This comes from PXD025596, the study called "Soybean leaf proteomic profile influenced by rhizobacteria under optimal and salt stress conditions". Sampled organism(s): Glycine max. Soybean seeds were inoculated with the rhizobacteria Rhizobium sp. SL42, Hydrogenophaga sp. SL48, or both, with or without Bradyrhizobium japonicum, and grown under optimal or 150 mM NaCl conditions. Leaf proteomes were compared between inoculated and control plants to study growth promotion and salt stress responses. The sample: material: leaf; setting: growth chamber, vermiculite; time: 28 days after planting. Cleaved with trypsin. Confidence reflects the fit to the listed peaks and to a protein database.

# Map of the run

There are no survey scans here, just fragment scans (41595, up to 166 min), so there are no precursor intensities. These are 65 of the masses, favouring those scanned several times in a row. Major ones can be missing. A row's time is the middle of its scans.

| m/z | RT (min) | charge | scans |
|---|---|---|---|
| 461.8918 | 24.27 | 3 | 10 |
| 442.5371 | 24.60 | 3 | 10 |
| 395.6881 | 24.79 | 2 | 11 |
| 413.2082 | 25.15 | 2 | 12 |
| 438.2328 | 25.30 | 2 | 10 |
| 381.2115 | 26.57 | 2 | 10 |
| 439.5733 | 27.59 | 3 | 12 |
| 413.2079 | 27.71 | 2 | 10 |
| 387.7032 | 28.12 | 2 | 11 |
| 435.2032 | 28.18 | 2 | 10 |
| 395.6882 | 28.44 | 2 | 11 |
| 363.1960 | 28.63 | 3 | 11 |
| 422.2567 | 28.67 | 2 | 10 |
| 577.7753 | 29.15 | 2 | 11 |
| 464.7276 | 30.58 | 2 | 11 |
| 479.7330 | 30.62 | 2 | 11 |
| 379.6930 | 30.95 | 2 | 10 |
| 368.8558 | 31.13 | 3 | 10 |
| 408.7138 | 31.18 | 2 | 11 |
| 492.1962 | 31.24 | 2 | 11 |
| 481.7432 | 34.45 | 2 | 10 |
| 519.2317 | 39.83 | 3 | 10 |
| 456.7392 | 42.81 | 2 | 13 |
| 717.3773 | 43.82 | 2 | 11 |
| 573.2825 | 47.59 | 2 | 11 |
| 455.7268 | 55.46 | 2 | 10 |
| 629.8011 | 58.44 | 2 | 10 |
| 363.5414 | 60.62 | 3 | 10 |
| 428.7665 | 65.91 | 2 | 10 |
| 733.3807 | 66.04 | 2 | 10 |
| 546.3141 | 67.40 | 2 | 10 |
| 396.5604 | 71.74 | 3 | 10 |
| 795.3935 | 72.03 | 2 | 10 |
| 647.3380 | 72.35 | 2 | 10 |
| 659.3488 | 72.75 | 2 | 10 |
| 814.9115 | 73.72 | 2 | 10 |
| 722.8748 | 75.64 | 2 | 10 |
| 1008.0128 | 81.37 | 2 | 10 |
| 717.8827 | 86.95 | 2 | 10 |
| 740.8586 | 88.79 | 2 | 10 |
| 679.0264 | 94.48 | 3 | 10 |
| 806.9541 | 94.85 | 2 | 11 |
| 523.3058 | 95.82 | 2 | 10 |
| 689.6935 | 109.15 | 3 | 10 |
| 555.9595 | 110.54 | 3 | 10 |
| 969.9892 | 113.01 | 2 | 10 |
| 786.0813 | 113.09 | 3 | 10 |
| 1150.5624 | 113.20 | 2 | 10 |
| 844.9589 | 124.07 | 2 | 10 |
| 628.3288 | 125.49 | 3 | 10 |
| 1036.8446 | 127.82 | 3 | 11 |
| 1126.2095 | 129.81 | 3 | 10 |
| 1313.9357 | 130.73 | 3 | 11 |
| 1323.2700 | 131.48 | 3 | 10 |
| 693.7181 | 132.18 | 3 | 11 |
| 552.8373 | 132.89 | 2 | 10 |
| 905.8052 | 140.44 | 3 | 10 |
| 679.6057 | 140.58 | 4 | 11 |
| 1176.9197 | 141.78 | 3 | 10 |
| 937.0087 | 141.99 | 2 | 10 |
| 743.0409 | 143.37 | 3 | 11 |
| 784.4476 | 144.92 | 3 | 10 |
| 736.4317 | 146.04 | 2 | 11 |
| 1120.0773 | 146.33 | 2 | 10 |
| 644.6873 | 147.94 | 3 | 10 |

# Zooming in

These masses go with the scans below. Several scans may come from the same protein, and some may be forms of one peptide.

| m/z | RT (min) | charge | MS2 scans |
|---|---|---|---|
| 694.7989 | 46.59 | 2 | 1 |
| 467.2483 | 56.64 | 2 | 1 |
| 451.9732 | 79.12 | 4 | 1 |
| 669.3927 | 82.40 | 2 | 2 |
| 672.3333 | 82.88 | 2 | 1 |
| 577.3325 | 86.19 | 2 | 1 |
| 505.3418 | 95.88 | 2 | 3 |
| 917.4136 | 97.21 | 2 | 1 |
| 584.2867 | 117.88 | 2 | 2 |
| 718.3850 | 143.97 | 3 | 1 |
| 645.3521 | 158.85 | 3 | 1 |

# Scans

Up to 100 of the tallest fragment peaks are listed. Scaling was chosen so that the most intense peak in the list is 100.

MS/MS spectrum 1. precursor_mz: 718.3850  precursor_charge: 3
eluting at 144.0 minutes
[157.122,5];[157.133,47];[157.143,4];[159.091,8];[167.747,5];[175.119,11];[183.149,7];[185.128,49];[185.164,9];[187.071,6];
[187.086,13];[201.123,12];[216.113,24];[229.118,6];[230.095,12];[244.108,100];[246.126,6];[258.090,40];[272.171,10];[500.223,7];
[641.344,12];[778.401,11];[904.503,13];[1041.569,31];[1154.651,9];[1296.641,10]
First choice: ALVGEEAESLIHLFC[Carbamidomethyl]IVPR (0.90)
Marked peaks: a2 (157.13), y1 (175.12), b2 (185.13), y2 (272.17), y7 (904.50), y8 (1041.57), y9 (1154.65)

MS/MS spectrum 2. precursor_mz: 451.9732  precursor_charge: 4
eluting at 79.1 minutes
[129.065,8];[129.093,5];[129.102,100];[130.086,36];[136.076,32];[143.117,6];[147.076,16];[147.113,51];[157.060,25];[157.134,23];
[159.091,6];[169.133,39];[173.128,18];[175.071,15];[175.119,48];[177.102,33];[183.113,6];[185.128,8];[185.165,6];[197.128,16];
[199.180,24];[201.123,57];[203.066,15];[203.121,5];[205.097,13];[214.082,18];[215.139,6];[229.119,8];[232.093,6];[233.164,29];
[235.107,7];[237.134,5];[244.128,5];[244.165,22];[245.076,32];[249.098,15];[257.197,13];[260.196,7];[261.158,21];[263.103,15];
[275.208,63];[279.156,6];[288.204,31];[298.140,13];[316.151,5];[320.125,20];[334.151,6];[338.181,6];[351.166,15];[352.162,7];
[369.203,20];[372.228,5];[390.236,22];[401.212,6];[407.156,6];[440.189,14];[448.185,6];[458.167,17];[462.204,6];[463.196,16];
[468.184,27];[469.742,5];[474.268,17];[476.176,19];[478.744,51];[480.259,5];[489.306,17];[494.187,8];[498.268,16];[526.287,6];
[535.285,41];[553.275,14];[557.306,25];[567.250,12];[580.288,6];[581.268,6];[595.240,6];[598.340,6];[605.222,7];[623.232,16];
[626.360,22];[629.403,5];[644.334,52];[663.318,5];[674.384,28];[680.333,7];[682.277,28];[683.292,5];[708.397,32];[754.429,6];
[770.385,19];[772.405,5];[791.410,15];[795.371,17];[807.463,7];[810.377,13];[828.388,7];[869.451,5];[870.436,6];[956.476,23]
First choice: SSGFDEILSDQHVDKK (0.99)
Marked peaks: y1-18 (129.10), y1-17 (130.09), a2 (147.08), y1 (147.11), b2-18 (157.06), b2 (175.07), b3-18 (214.08), b3 (232.09), y2-18 (257.20), y2 (275.21), internal LSD-18 (298.14), internal LSD (316.15), internal GFD (320.13), internal HVD (352.16), y6-17^2+ (369.20), y3-18 (372.23), y3 (390.24), internal SGFD (407.16), internal SDQH (468.18), y8-18^2+ (469.74), b5-18 (476.18), y8^2+ (478.74), internal HVDK (480.26), y4 (489.31), b5 (494.19), y9-18^2+ (526.29), y9^2+ (535.29), a6 (595.24), b6-18 (605.22), b6 (623.23), y5 (626.36), y6 (754.43), y7 (869.45), y8 (956.48)

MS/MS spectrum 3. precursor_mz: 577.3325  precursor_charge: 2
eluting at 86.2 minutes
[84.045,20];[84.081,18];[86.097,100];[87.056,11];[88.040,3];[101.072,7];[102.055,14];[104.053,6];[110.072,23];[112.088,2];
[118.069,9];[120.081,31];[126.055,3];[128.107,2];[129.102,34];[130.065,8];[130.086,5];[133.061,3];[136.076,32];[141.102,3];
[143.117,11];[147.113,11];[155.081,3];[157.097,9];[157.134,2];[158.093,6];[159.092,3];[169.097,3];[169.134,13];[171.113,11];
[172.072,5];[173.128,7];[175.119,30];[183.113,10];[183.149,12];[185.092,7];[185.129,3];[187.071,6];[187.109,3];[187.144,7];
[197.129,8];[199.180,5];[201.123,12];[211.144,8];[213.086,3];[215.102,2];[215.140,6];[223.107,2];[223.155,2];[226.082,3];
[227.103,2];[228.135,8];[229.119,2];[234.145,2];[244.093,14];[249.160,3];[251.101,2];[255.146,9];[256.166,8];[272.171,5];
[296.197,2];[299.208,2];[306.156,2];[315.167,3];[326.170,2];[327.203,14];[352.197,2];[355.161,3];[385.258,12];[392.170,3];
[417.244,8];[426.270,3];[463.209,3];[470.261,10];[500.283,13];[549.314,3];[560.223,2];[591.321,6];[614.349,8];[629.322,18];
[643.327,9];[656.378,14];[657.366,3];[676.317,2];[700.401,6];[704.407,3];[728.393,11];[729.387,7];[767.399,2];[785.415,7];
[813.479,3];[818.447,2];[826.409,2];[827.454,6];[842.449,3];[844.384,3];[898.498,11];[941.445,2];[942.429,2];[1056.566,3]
First choice: VGVAVVPDLER (0.99)
Marked peaks: imm E-18 (84.05), imm L/I (86.10), imm D (88.04), imm E (102.06), imm R-17 (112.09), a2 (129.10), b2 (157.10), y1-17 (158.09), y1 (175.12), internal GVA (228.14), b3 (256.17), internal VVP (296.20), a4 (299.21), y5-18^2+ (306.16), y5^2+ (315.17), internal PDL (326.17), b4 (327.20), y3 (417.24), b5 (426.27), y5 (629.32), y6 (728.39), y7 (827.45), y8 (898.50)

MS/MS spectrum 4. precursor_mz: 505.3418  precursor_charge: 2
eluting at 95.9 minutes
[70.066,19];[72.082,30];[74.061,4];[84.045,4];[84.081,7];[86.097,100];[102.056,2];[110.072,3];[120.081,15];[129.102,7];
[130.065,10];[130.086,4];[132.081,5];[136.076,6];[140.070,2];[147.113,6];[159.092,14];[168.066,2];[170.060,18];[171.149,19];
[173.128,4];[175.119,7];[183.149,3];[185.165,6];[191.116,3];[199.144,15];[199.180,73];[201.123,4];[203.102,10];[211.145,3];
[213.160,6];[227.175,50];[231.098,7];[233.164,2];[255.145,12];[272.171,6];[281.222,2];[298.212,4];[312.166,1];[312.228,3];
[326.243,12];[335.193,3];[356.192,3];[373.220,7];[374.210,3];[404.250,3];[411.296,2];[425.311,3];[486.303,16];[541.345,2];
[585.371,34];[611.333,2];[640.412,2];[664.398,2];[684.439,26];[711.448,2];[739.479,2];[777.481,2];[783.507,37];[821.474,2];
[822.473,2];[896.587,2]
First choice: LIVVVLTPR (0.99)
Marked peaks: imm P (70.07), imm V (72.08), imm T (74.06), imm L/I (86.10), internal VV-28 (171.15), y1 (175.12), internal IV-28 (185.17), internal VV (199.14), a2 (199.18), internal IV (213.16), b2 (227.18), y2-17 (255.15), y2 (272.17), internal VVV (298.21), internal IVV (312.23), b3 (326.24), y3-17 (356.19), y3 (373.22), internal IVVV (411.30), b4 (425.31), y4 (486.30), y5 (585.37), y6 (684.44), y7 (783.51), y8 (896.59)

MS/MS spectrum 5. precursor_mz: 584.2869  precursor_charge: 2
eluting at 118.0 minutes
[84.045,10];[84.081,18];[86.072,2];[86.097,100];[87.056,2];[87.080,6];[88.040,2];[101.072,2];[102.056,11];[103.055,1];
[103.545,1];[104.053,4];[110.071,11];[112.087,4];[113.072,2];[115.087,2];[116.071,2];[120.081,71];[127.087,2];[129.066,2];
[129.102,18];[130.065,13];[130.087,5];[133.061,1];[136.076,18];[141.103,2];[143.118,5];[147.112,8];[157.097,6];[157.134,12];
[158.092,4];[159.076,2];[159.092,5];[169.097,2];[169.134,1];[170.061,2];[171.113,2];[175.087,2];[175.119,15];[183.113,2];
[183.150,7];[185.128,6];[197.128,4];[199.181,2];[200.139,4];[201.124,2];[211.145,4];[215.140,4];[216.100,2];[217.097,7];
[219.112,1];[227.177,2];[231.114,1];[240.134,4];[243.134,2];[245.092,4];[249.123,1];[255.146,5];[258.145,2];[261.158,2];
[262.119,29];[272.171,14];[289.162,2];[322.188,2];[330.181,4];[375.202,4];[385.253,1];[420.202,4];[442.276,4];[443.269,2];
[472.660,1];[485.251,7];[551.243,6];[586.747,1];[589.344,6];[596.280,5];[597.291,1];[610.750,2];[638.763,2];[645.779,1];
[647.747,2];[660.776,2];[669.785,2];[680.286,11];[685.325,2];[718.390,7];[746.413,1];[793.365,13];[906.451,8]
First choice: FNILEMMGGR (0.99)
Marked peaks: imm E-18 (84.05), imm L/I (86.10), imm N (87.06), imm E (102.06), imm M (104.05), imm R-17 (112.09), imm F (120.08), y1-17 (158.09), y1 (175.12), internal IL-28 (199.18), internal LE-28 (215.14), internal IL (227.18), internal LE (243.13), b2-17 (245.09), b2 (262.12), y3 (289.16), b3 (375.20), y4 (420.20), y5 (551.24), y6 (680.29), y7 (793.37), y8 (906.45)

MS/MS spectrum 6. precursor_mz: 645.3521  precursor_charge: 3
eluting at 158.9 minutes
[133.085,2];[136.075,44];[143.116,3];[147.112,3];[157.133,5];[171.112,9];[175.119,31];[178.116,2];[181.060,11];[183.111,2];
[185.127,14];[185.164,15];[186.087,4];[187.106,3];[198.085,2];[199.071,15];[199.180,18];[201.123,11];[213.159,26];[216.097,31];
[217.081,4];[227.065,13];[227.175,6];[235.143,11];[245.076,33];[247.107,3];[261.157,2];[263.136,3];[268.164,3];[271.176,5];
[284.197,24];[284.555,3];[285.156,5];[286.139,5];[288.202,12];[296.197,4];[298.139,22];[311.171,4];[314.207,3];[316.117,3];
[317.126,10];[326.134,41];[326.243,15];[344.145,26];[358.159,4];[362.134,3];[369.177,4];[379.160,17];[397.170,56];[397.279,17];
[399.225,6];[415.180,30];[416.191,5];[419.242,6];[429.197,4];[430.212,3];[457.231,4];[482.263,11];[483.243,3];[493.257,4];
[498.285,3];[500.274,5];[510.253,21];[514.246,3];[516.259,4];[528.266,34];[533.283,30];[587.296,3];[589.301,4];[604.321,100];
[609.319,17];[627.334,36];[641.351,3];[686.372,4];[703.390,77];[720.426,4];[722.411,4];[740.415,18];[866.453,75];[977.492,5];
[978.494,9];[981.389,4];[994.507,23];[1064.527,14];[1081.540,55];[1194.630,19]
First choice: EDVAIVLISQYVANMIR (0.99)
Marked peaks: imm Y (136.08), internal VA-28 (143.12), internal AI-28 (157.13), internal VA (171.11), y1 (175.12), internal IS-18 (183.11), internal AI (185.13), internal IV-28 (185.16), internal AN (186.09), internal SQ-18 (198.09), internal LI-28 (199.18), internal IS (201.12), internal IV (213.16), internal SQ (216.10), a2 (217.08), b2-18 (227.07), internal LI (227.18), internal YV-28 (235.14), b2 (245.08), internal YV (263.14), y2-17 (271.18), internal VAI (284.20), internal VAN (285.16), internal DVA (286.14), y2 (288.20), internal LIS-18 (296.20), internal LIS (314.21), internal ANM (317.13), b3-18 (326.13), internal IVL (326.24), b3 (344.15), internal SQY (379.16), b4-18 (397.17), internal AIVL (397.28), internal DVAI (399.23), b4 (415.18), y3 (419.24), internal ANMI (430.21), a5 (500.27), b5-18 (510.25), y4-17 (516.26), b5 (528.27), y4 (533.28), y5-17 (587.30), y10-17^2+ (589.30), y5 (604.32), b6-18 (609.32), b6 (627.33), y6 (703.39), b7-18 (722.41), b7 (740.42), y7 (866.45), y8-17 (977.49), y8 (994.51), y9-17 (1064.53), y9 (1081.54), y10 (1194.63)

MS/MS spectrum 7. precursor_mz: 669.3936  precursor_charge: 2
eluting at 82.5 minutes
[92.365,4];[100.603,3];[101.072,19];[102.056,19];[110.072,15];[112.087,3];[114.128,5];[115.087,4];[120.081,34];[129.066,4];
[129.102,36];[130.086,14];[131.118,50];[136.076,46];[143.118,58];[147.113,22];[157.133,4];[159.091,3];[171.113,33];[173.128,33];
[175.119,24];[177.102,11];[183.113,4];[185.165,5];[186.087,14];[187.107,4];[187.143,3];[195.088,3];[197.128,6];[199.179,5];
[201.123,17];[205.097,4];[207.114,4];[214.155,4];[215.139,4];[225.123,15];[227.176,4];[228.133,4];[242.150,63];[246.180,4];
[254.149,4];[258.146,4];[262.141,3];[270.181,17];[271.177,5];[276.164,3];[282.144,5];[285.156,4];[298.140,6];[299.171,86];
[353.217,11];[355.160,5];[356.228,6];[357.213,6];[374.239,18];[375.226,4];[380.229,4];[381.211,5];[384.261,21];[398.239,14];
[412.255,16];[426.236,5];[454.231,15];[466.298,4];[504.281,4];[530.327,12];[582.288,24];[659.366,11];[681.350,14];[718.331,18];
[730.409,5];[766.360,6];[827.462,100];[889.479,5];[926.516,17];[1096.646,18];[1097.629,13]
First choice: LQGLVPAEGVQVK (0.99)
Marked peaks: imm Q (101.07), imm E (102.06), y1-18 (129.10), y1-17 (130.09), y1 (147.11), a2 (214.16), b2-17 (225.12), b2 (242.15), y2 (246.18), internal GLV (270.18), a3 (271.18), b3-17 (282.14), internal GVQ (285.16), internal PAE (298.14), b3 (299.17), internal PAEG (355.16), y3-18 (356.23), y3-17 (357.21), y3 (374.24), a4 (384.26), internal QGLV (398.24), b4 (412.26), internal PAEGV (454.23), y5 (530.33), internal PAEGVQ (582.29), y6 (659.37), y7 (730.41), y8 (827.46)

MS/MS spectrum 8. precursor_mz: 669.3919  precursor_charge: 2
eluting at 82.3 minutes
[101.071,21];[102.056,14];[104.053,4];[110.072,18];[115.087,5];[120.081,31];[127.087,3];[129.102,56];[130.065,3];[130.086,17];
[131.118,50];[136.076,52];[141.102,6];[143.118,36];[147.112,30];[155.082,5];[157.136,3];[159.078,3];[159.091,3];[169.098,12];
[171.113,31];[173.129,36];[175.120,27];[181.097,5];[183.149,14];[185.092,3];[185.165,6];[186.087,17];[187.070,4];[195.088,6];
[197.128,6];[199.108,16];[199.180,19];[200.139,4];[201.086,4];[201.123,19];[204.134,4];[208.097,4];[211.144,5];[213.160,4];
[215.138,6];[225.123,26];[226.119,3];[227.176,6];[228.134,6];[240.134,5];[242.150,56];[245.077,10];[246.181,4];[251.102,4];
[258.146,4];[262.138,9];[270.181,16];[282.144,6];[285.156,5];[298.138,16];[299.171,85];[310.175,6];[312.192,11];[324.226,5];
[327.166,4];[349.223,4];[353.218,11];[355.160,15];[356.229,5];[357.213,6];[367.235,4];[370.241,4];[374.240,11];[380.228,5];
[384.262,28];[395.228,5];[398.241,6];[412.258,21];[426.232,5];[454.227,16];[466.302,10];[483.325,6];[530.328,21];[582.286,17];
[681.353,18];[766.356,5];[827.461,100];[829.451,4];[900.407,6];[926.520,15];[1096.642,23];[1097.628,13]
Same precursor as scan 7 and at about the same time. Shared peaks include scan 7's b2, b3, b4, y1, y2, y3, y5 and y8.
First choice: LQGLVPAEGVQVK (0.99)
Marked peaks: imm Q (101.07), imm E (102.06), y1-18 (129.10), y1-17 (130.09), y1 (147.11), b2-17 (225.12), b2 (242.15), y2 (246.18), internal GLV (270.18), b3-17 (282.14), internal GVQ (285.16), internal PAE (298.14), b3 (299.17), internal PAEG (355.16), y3-18 (356.23), y3-17 (357.21), internal GLVP (367.24), y3 (374.24), a4 (384.26), b4-17 (395.23), internal QGLV (398.24), b4 (412.26), internal PAEGV (454.23), y5 (530.33), internal PAEGVQ (582.29), y8 (827.46), y9 (926.52), y11 (1096.64)

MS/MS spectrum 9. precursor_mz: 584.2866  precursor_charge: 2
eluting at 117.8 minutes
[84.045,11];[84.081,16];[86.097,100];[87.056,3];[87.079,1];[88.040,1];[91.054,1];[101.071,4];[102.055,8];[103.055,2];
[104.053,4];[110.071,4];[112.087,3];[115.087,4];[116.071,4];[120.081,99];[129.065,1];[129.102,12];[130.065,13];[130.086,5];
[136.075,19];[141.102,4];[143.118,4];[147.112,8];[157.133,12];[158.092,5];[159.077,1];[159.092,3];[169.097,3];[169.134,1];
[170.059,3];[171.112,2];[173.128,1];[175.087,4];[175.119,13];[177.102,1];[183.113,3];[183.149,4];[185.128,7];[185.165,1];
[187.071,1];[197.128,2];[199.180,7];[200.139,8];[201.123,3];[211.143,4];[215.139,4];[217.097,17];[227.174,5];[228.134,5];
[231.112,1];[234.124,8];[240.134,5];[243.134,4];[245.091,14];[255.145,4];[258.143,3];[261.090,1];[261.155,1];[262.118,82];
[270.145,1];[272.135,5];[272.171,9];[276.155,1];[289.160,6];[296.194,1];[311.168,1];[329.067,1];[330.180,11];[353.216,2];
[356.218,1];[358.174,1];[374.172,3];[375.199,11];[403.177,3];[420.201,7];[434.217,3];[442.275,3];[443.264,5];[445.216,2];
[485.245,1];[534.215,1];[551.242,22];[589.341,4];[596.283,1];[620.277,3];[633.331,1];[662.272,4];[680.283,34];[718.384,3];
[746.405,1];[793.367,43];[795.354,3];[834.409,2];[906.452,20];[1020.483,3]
Same precursor as scan 5 and at about the same time. The peaks in common include that scan's b3, y1, y3, y4, y5, y6, y7 and y8.
First choice: FNILEMMGGR (0.99)
Marked peaks: imm E-18 (84.05), imm L/I (86.10), imm N (87.06), imm E (102.06), imm M (104.05), imm R-17 (112.09), imm F (120.08), y1-17 (158.09), y1 (175.12), internal IL-28 (199.18), internal NI-28 (200.14), internal LE-28 (215.14), internal IL (227.17), internal NI (228.13), a2 (234.12), internal LE (243.13), b2-17 (245.09), internal EM (261.09), b2 (262.12), y3-17 (272.14), y3 (289.16), internal ILE (356.22), b3-17 (358.17), internal LEM (374.17), b3 (375.20), y4-17 (403.18), y4 (420.20), y8-17^2+ (445.22), y5-17 (534.22), y5 (551.24), y6-18 (662.27), y6 (680.28), y7 (793.37), y8 (906.45), y9 (1020.48)

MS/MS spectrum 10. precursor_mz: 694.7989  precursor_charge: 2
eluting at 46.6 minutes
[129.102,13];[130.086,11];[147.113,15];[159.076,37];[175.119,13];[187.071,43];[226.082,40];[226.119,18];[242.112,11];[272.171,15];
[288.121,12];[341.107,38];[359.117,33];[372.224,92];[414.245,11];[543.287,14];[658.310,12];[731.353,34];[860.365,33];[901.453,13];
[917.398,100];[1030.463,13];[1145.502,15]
First choice: ENDLGSDDEAAPR (0.99)
Marked peaks: y1 (175.12), b2-18 (226.08), y2 (272.17), b3-18 (341.11), b3 (359.12), y4 (414.25), y5 (543.29), y6 (658.31), y8 (860.37), y9 (917.40), y10 (1030.46), y11 (1145.50)

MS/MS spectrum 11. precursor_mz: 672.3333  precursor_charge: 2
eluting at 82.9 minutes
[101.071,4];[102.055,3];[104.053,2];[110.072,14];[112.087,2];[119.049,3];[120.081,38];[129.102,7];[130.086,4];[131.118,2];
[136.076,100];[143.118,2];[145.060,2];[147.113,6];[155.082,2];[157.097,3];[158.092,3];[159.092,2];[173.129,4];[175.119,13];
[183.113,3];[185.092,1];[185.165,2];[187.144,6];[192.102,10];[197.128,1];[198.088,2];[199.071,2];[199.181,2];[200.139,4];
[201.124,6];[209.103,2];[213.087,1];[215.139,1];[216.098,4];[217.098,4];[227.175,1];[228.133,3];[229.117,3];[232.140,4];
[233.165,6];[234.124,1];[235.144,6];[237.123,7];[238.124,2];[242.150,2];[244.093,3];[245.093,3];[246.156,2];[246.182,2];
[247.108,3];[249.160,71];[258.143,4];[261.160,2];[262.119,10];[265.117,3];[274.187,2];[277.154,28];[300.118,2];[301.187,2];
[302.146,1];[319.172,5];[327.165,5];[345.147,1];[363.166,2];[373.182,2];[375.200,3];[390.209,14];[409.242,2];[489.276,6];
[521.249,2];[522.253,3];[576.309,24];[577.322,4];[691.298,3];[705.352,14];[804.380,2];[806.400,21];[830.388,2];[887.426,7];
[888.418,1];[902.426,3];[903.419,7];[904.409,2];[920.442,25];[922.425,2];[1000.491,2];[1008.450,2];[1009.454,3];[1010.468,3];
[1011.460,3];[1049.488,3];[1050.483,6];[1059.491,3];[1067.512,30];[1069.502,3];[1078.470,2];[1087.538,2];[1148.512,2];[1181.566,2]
First choice: YLFNTESVASGR (0.99)
Marked peaks: imm E (102.06), imm R-17 (112.09), imm F (120.08), imm Y (136.08), internal SG (145.06), y1-17 (158.09), y1 (175.12), internal NT-18 (198.09), internal NT (216.10), y2 (232.14), internal LF-28 (233.17), internal FN-28 (234.12), a2 (249.16), internal SVA (258.14), internal LF (261.16), internal FN (262.12), b2 (277.15), y3-17 (302.15), y3 (319.17), internal FNT (363.17), y4-17 (373.18), internal LFN (375.20), y4 (390.21), y5 (489.28), y6 (576.31), y7 (705.35), y8 (806.40), y9-18 (902.43), y9-17 (903.42), y9 (920.44), y10-17 (1050.48), y10 (1067.51)

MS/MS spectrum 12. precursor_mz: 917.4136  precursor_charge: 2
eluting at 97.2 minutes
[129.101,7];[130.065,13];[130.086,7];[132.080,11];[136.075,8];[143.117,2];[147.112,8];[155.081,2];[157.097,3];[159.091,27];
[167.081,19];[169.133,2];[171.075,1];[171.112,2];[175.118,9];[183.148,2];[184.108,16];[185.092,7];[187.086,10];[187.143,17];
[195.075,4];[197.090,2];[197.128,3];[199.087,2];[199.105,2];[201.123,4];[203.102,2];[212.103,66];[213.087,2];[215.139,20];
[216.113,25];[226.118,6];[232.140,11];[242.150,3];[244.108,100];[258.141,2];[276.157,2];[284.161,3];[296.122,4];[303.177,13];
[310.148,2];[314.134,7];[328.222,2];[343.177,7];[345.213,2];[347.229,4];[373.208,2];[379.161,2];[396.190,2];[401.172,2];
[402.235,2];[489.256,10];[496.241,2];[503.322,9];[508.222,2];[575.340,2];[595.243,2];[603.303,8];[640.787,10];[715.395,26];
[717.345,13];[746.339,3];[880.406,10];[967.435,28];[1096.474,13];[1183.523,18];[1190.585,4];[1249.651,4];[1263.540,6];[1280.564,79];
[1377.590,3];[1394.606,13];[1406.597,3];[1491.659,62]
First choice: GWVPNPSESYNNWAGR (0.90)
Marked peaks: imm Y (136.08), internal PS-28 (157.10), imm W (159.09), internal PS-18 (167.08), internal VP-28 (169.13), y1 (175.12), internal PN-28 (184.11), internal PS (185.09), internal VP (197.13), internal PN (212.10), a2 (216.11), y2 (232.14), b2 (244.11), internal PSE-18 (296.12), y3 (303.18), internal PSE (314.13), b3 (343.18), internal PNPS (396.19), y4 (489.26), y5 (603.30), y11^2+ (640.79), y6 (717.35), y13^2+ (746.34), y7 (880.41), y8 (967.44), y9 (1096.47), y10 (1183.52), y11-17 (1263.54), y11 (1280.56), y12-17 (1377.59), y12 (1394.61), y13 (1491.66)

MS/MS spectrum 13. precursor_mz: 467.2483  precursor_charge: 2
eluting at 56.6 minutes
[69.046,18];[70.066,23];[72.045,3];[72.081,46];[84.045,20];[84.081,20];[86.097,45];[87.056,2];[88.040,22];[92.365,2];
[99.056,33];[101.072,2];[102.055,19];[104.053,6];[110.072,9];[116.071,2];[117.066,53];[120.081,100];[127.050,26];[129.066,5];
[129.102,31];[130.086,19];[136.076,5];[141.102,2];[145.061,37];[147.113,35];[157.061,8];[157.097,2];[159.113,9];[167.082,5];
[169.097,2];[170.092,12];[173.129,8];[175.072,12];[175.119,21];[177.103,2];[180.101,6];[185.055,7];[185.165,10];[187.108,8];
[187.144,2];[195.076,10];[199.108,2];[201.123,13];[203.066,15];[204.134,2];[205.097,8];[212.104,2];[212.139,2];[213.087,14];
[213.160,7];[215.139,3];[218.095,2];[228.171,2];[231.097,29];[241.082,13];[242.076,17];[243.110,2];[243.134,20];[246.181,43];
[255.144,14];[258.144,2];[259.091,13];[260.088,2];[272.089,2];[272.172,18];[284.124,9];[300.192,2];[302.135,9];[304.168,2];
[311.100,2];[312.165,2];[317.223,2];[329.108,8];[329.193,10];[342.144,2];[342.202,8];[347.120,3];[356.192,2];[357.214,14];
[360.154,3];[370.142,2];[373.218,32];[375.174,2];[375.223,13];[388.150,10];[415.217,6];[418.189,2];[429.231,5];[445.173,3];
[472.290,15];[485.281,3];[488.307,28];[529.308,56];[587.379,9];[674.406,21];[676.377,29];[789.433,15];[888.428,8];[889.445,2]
First choice: GSDSVLEVK (0.99)
Marked peaks: imm V (72.08), imm E-18 (84.05), imm K-17 (84.08), imm L/I (86.10), imm D (88.04), imm E (102.06), a2 (117.07), b2-18 (127.05), y1-18 (129.10), y1-17 (130.09), b2 (145.06), y1 (147.11), y2-18 (228.17), b3-18 (242.08), y2 (246.18), b3 (260.09), internal DSV-18 (284.12), internal SVL (300.19), internal DSV (302.14), b4-18 (329.11), y6-17^2+ (329.19), internal VLE (342.20), b4 (347.12), y3-18 (357.21), y3 (375.22), internal DSVL (415.22), internal SVLE (429.23), y4 (488.31), y5 (587.38), y6 (674.41), y7 (789.43)

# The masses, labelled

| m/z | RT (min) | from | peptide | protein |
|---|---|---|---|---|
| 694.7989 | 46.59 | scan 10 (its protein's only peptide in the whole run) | ENDLGSDDEAAPR | Transcription elongation factor spt6 (I1JMZ6) (rests on one peptide) |
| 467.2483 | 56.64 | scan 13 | GSDSVLEVK | Phytocyanin domain-containing protein (C6TJW6) |
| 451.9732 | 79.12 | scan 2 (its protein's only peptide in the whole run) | SSGFDEILSDQHVDKK | 6-phosphogluconate dehydrogenase, decarboxylating (A0A0R0EHR6) (rests on one peptide) |
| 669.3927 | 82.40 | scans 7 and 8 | LQGLVPAEGVQVK | DUF6817 domain-containing protein (C6TLE4) |
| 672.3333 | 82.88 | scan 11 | YLFNTESVASGR | V-type proton ATPase subunit F (C6SVI1) |
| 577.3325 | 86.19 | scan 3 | VGVAVVPDLER | DUF6817 domain-containing protein (C6TLE4) |
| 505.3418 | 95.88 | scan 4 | LIVVVLTPR | Phytocyanin domain-containing protein (C6TJW6) |
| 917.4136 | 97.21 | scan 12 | GWVPNPSESYNNWAGR | Phytocyanin domain-containing protein (C6TJW6) |
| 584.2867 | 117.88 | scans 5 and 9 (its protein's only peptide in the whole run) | FNILEMMGGR | Uncharacterized protein (C6T3I2) (rests on one peptide) |
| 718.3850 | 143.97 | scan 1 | ALVGEEAESLIHLFC[Carbamidomethyl]IVPR | DUF6817 domain-containing protein (C6TLE4) |
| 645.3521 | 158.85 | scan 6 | EDVAIVLISQYVANMIR | V-type proton ATPase subunit F (C6SVI1) |

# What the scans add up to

- Scans 1, 3, 7 and 8: 3 peptides of DUF6817 domain-containing protein (LOC100806152, C6TLE4). These scans cover residues 110-128, 180-192 and 286-296 of its 429 residues.
- Scans 4, 12 and 13: 3 peptides of Phytocyanin domain-containing protein (LOC100795901, C6TJW6). These scans cover residues 32-47, 63-71 and 118-126 of its 284 residues.
- Scans 6 and 11: 2 peptides of V-type proton ATPase subunit F (LOC100305531, C6SVI1). These scans cover residues 66-82 and 118-129 of its 130 residues.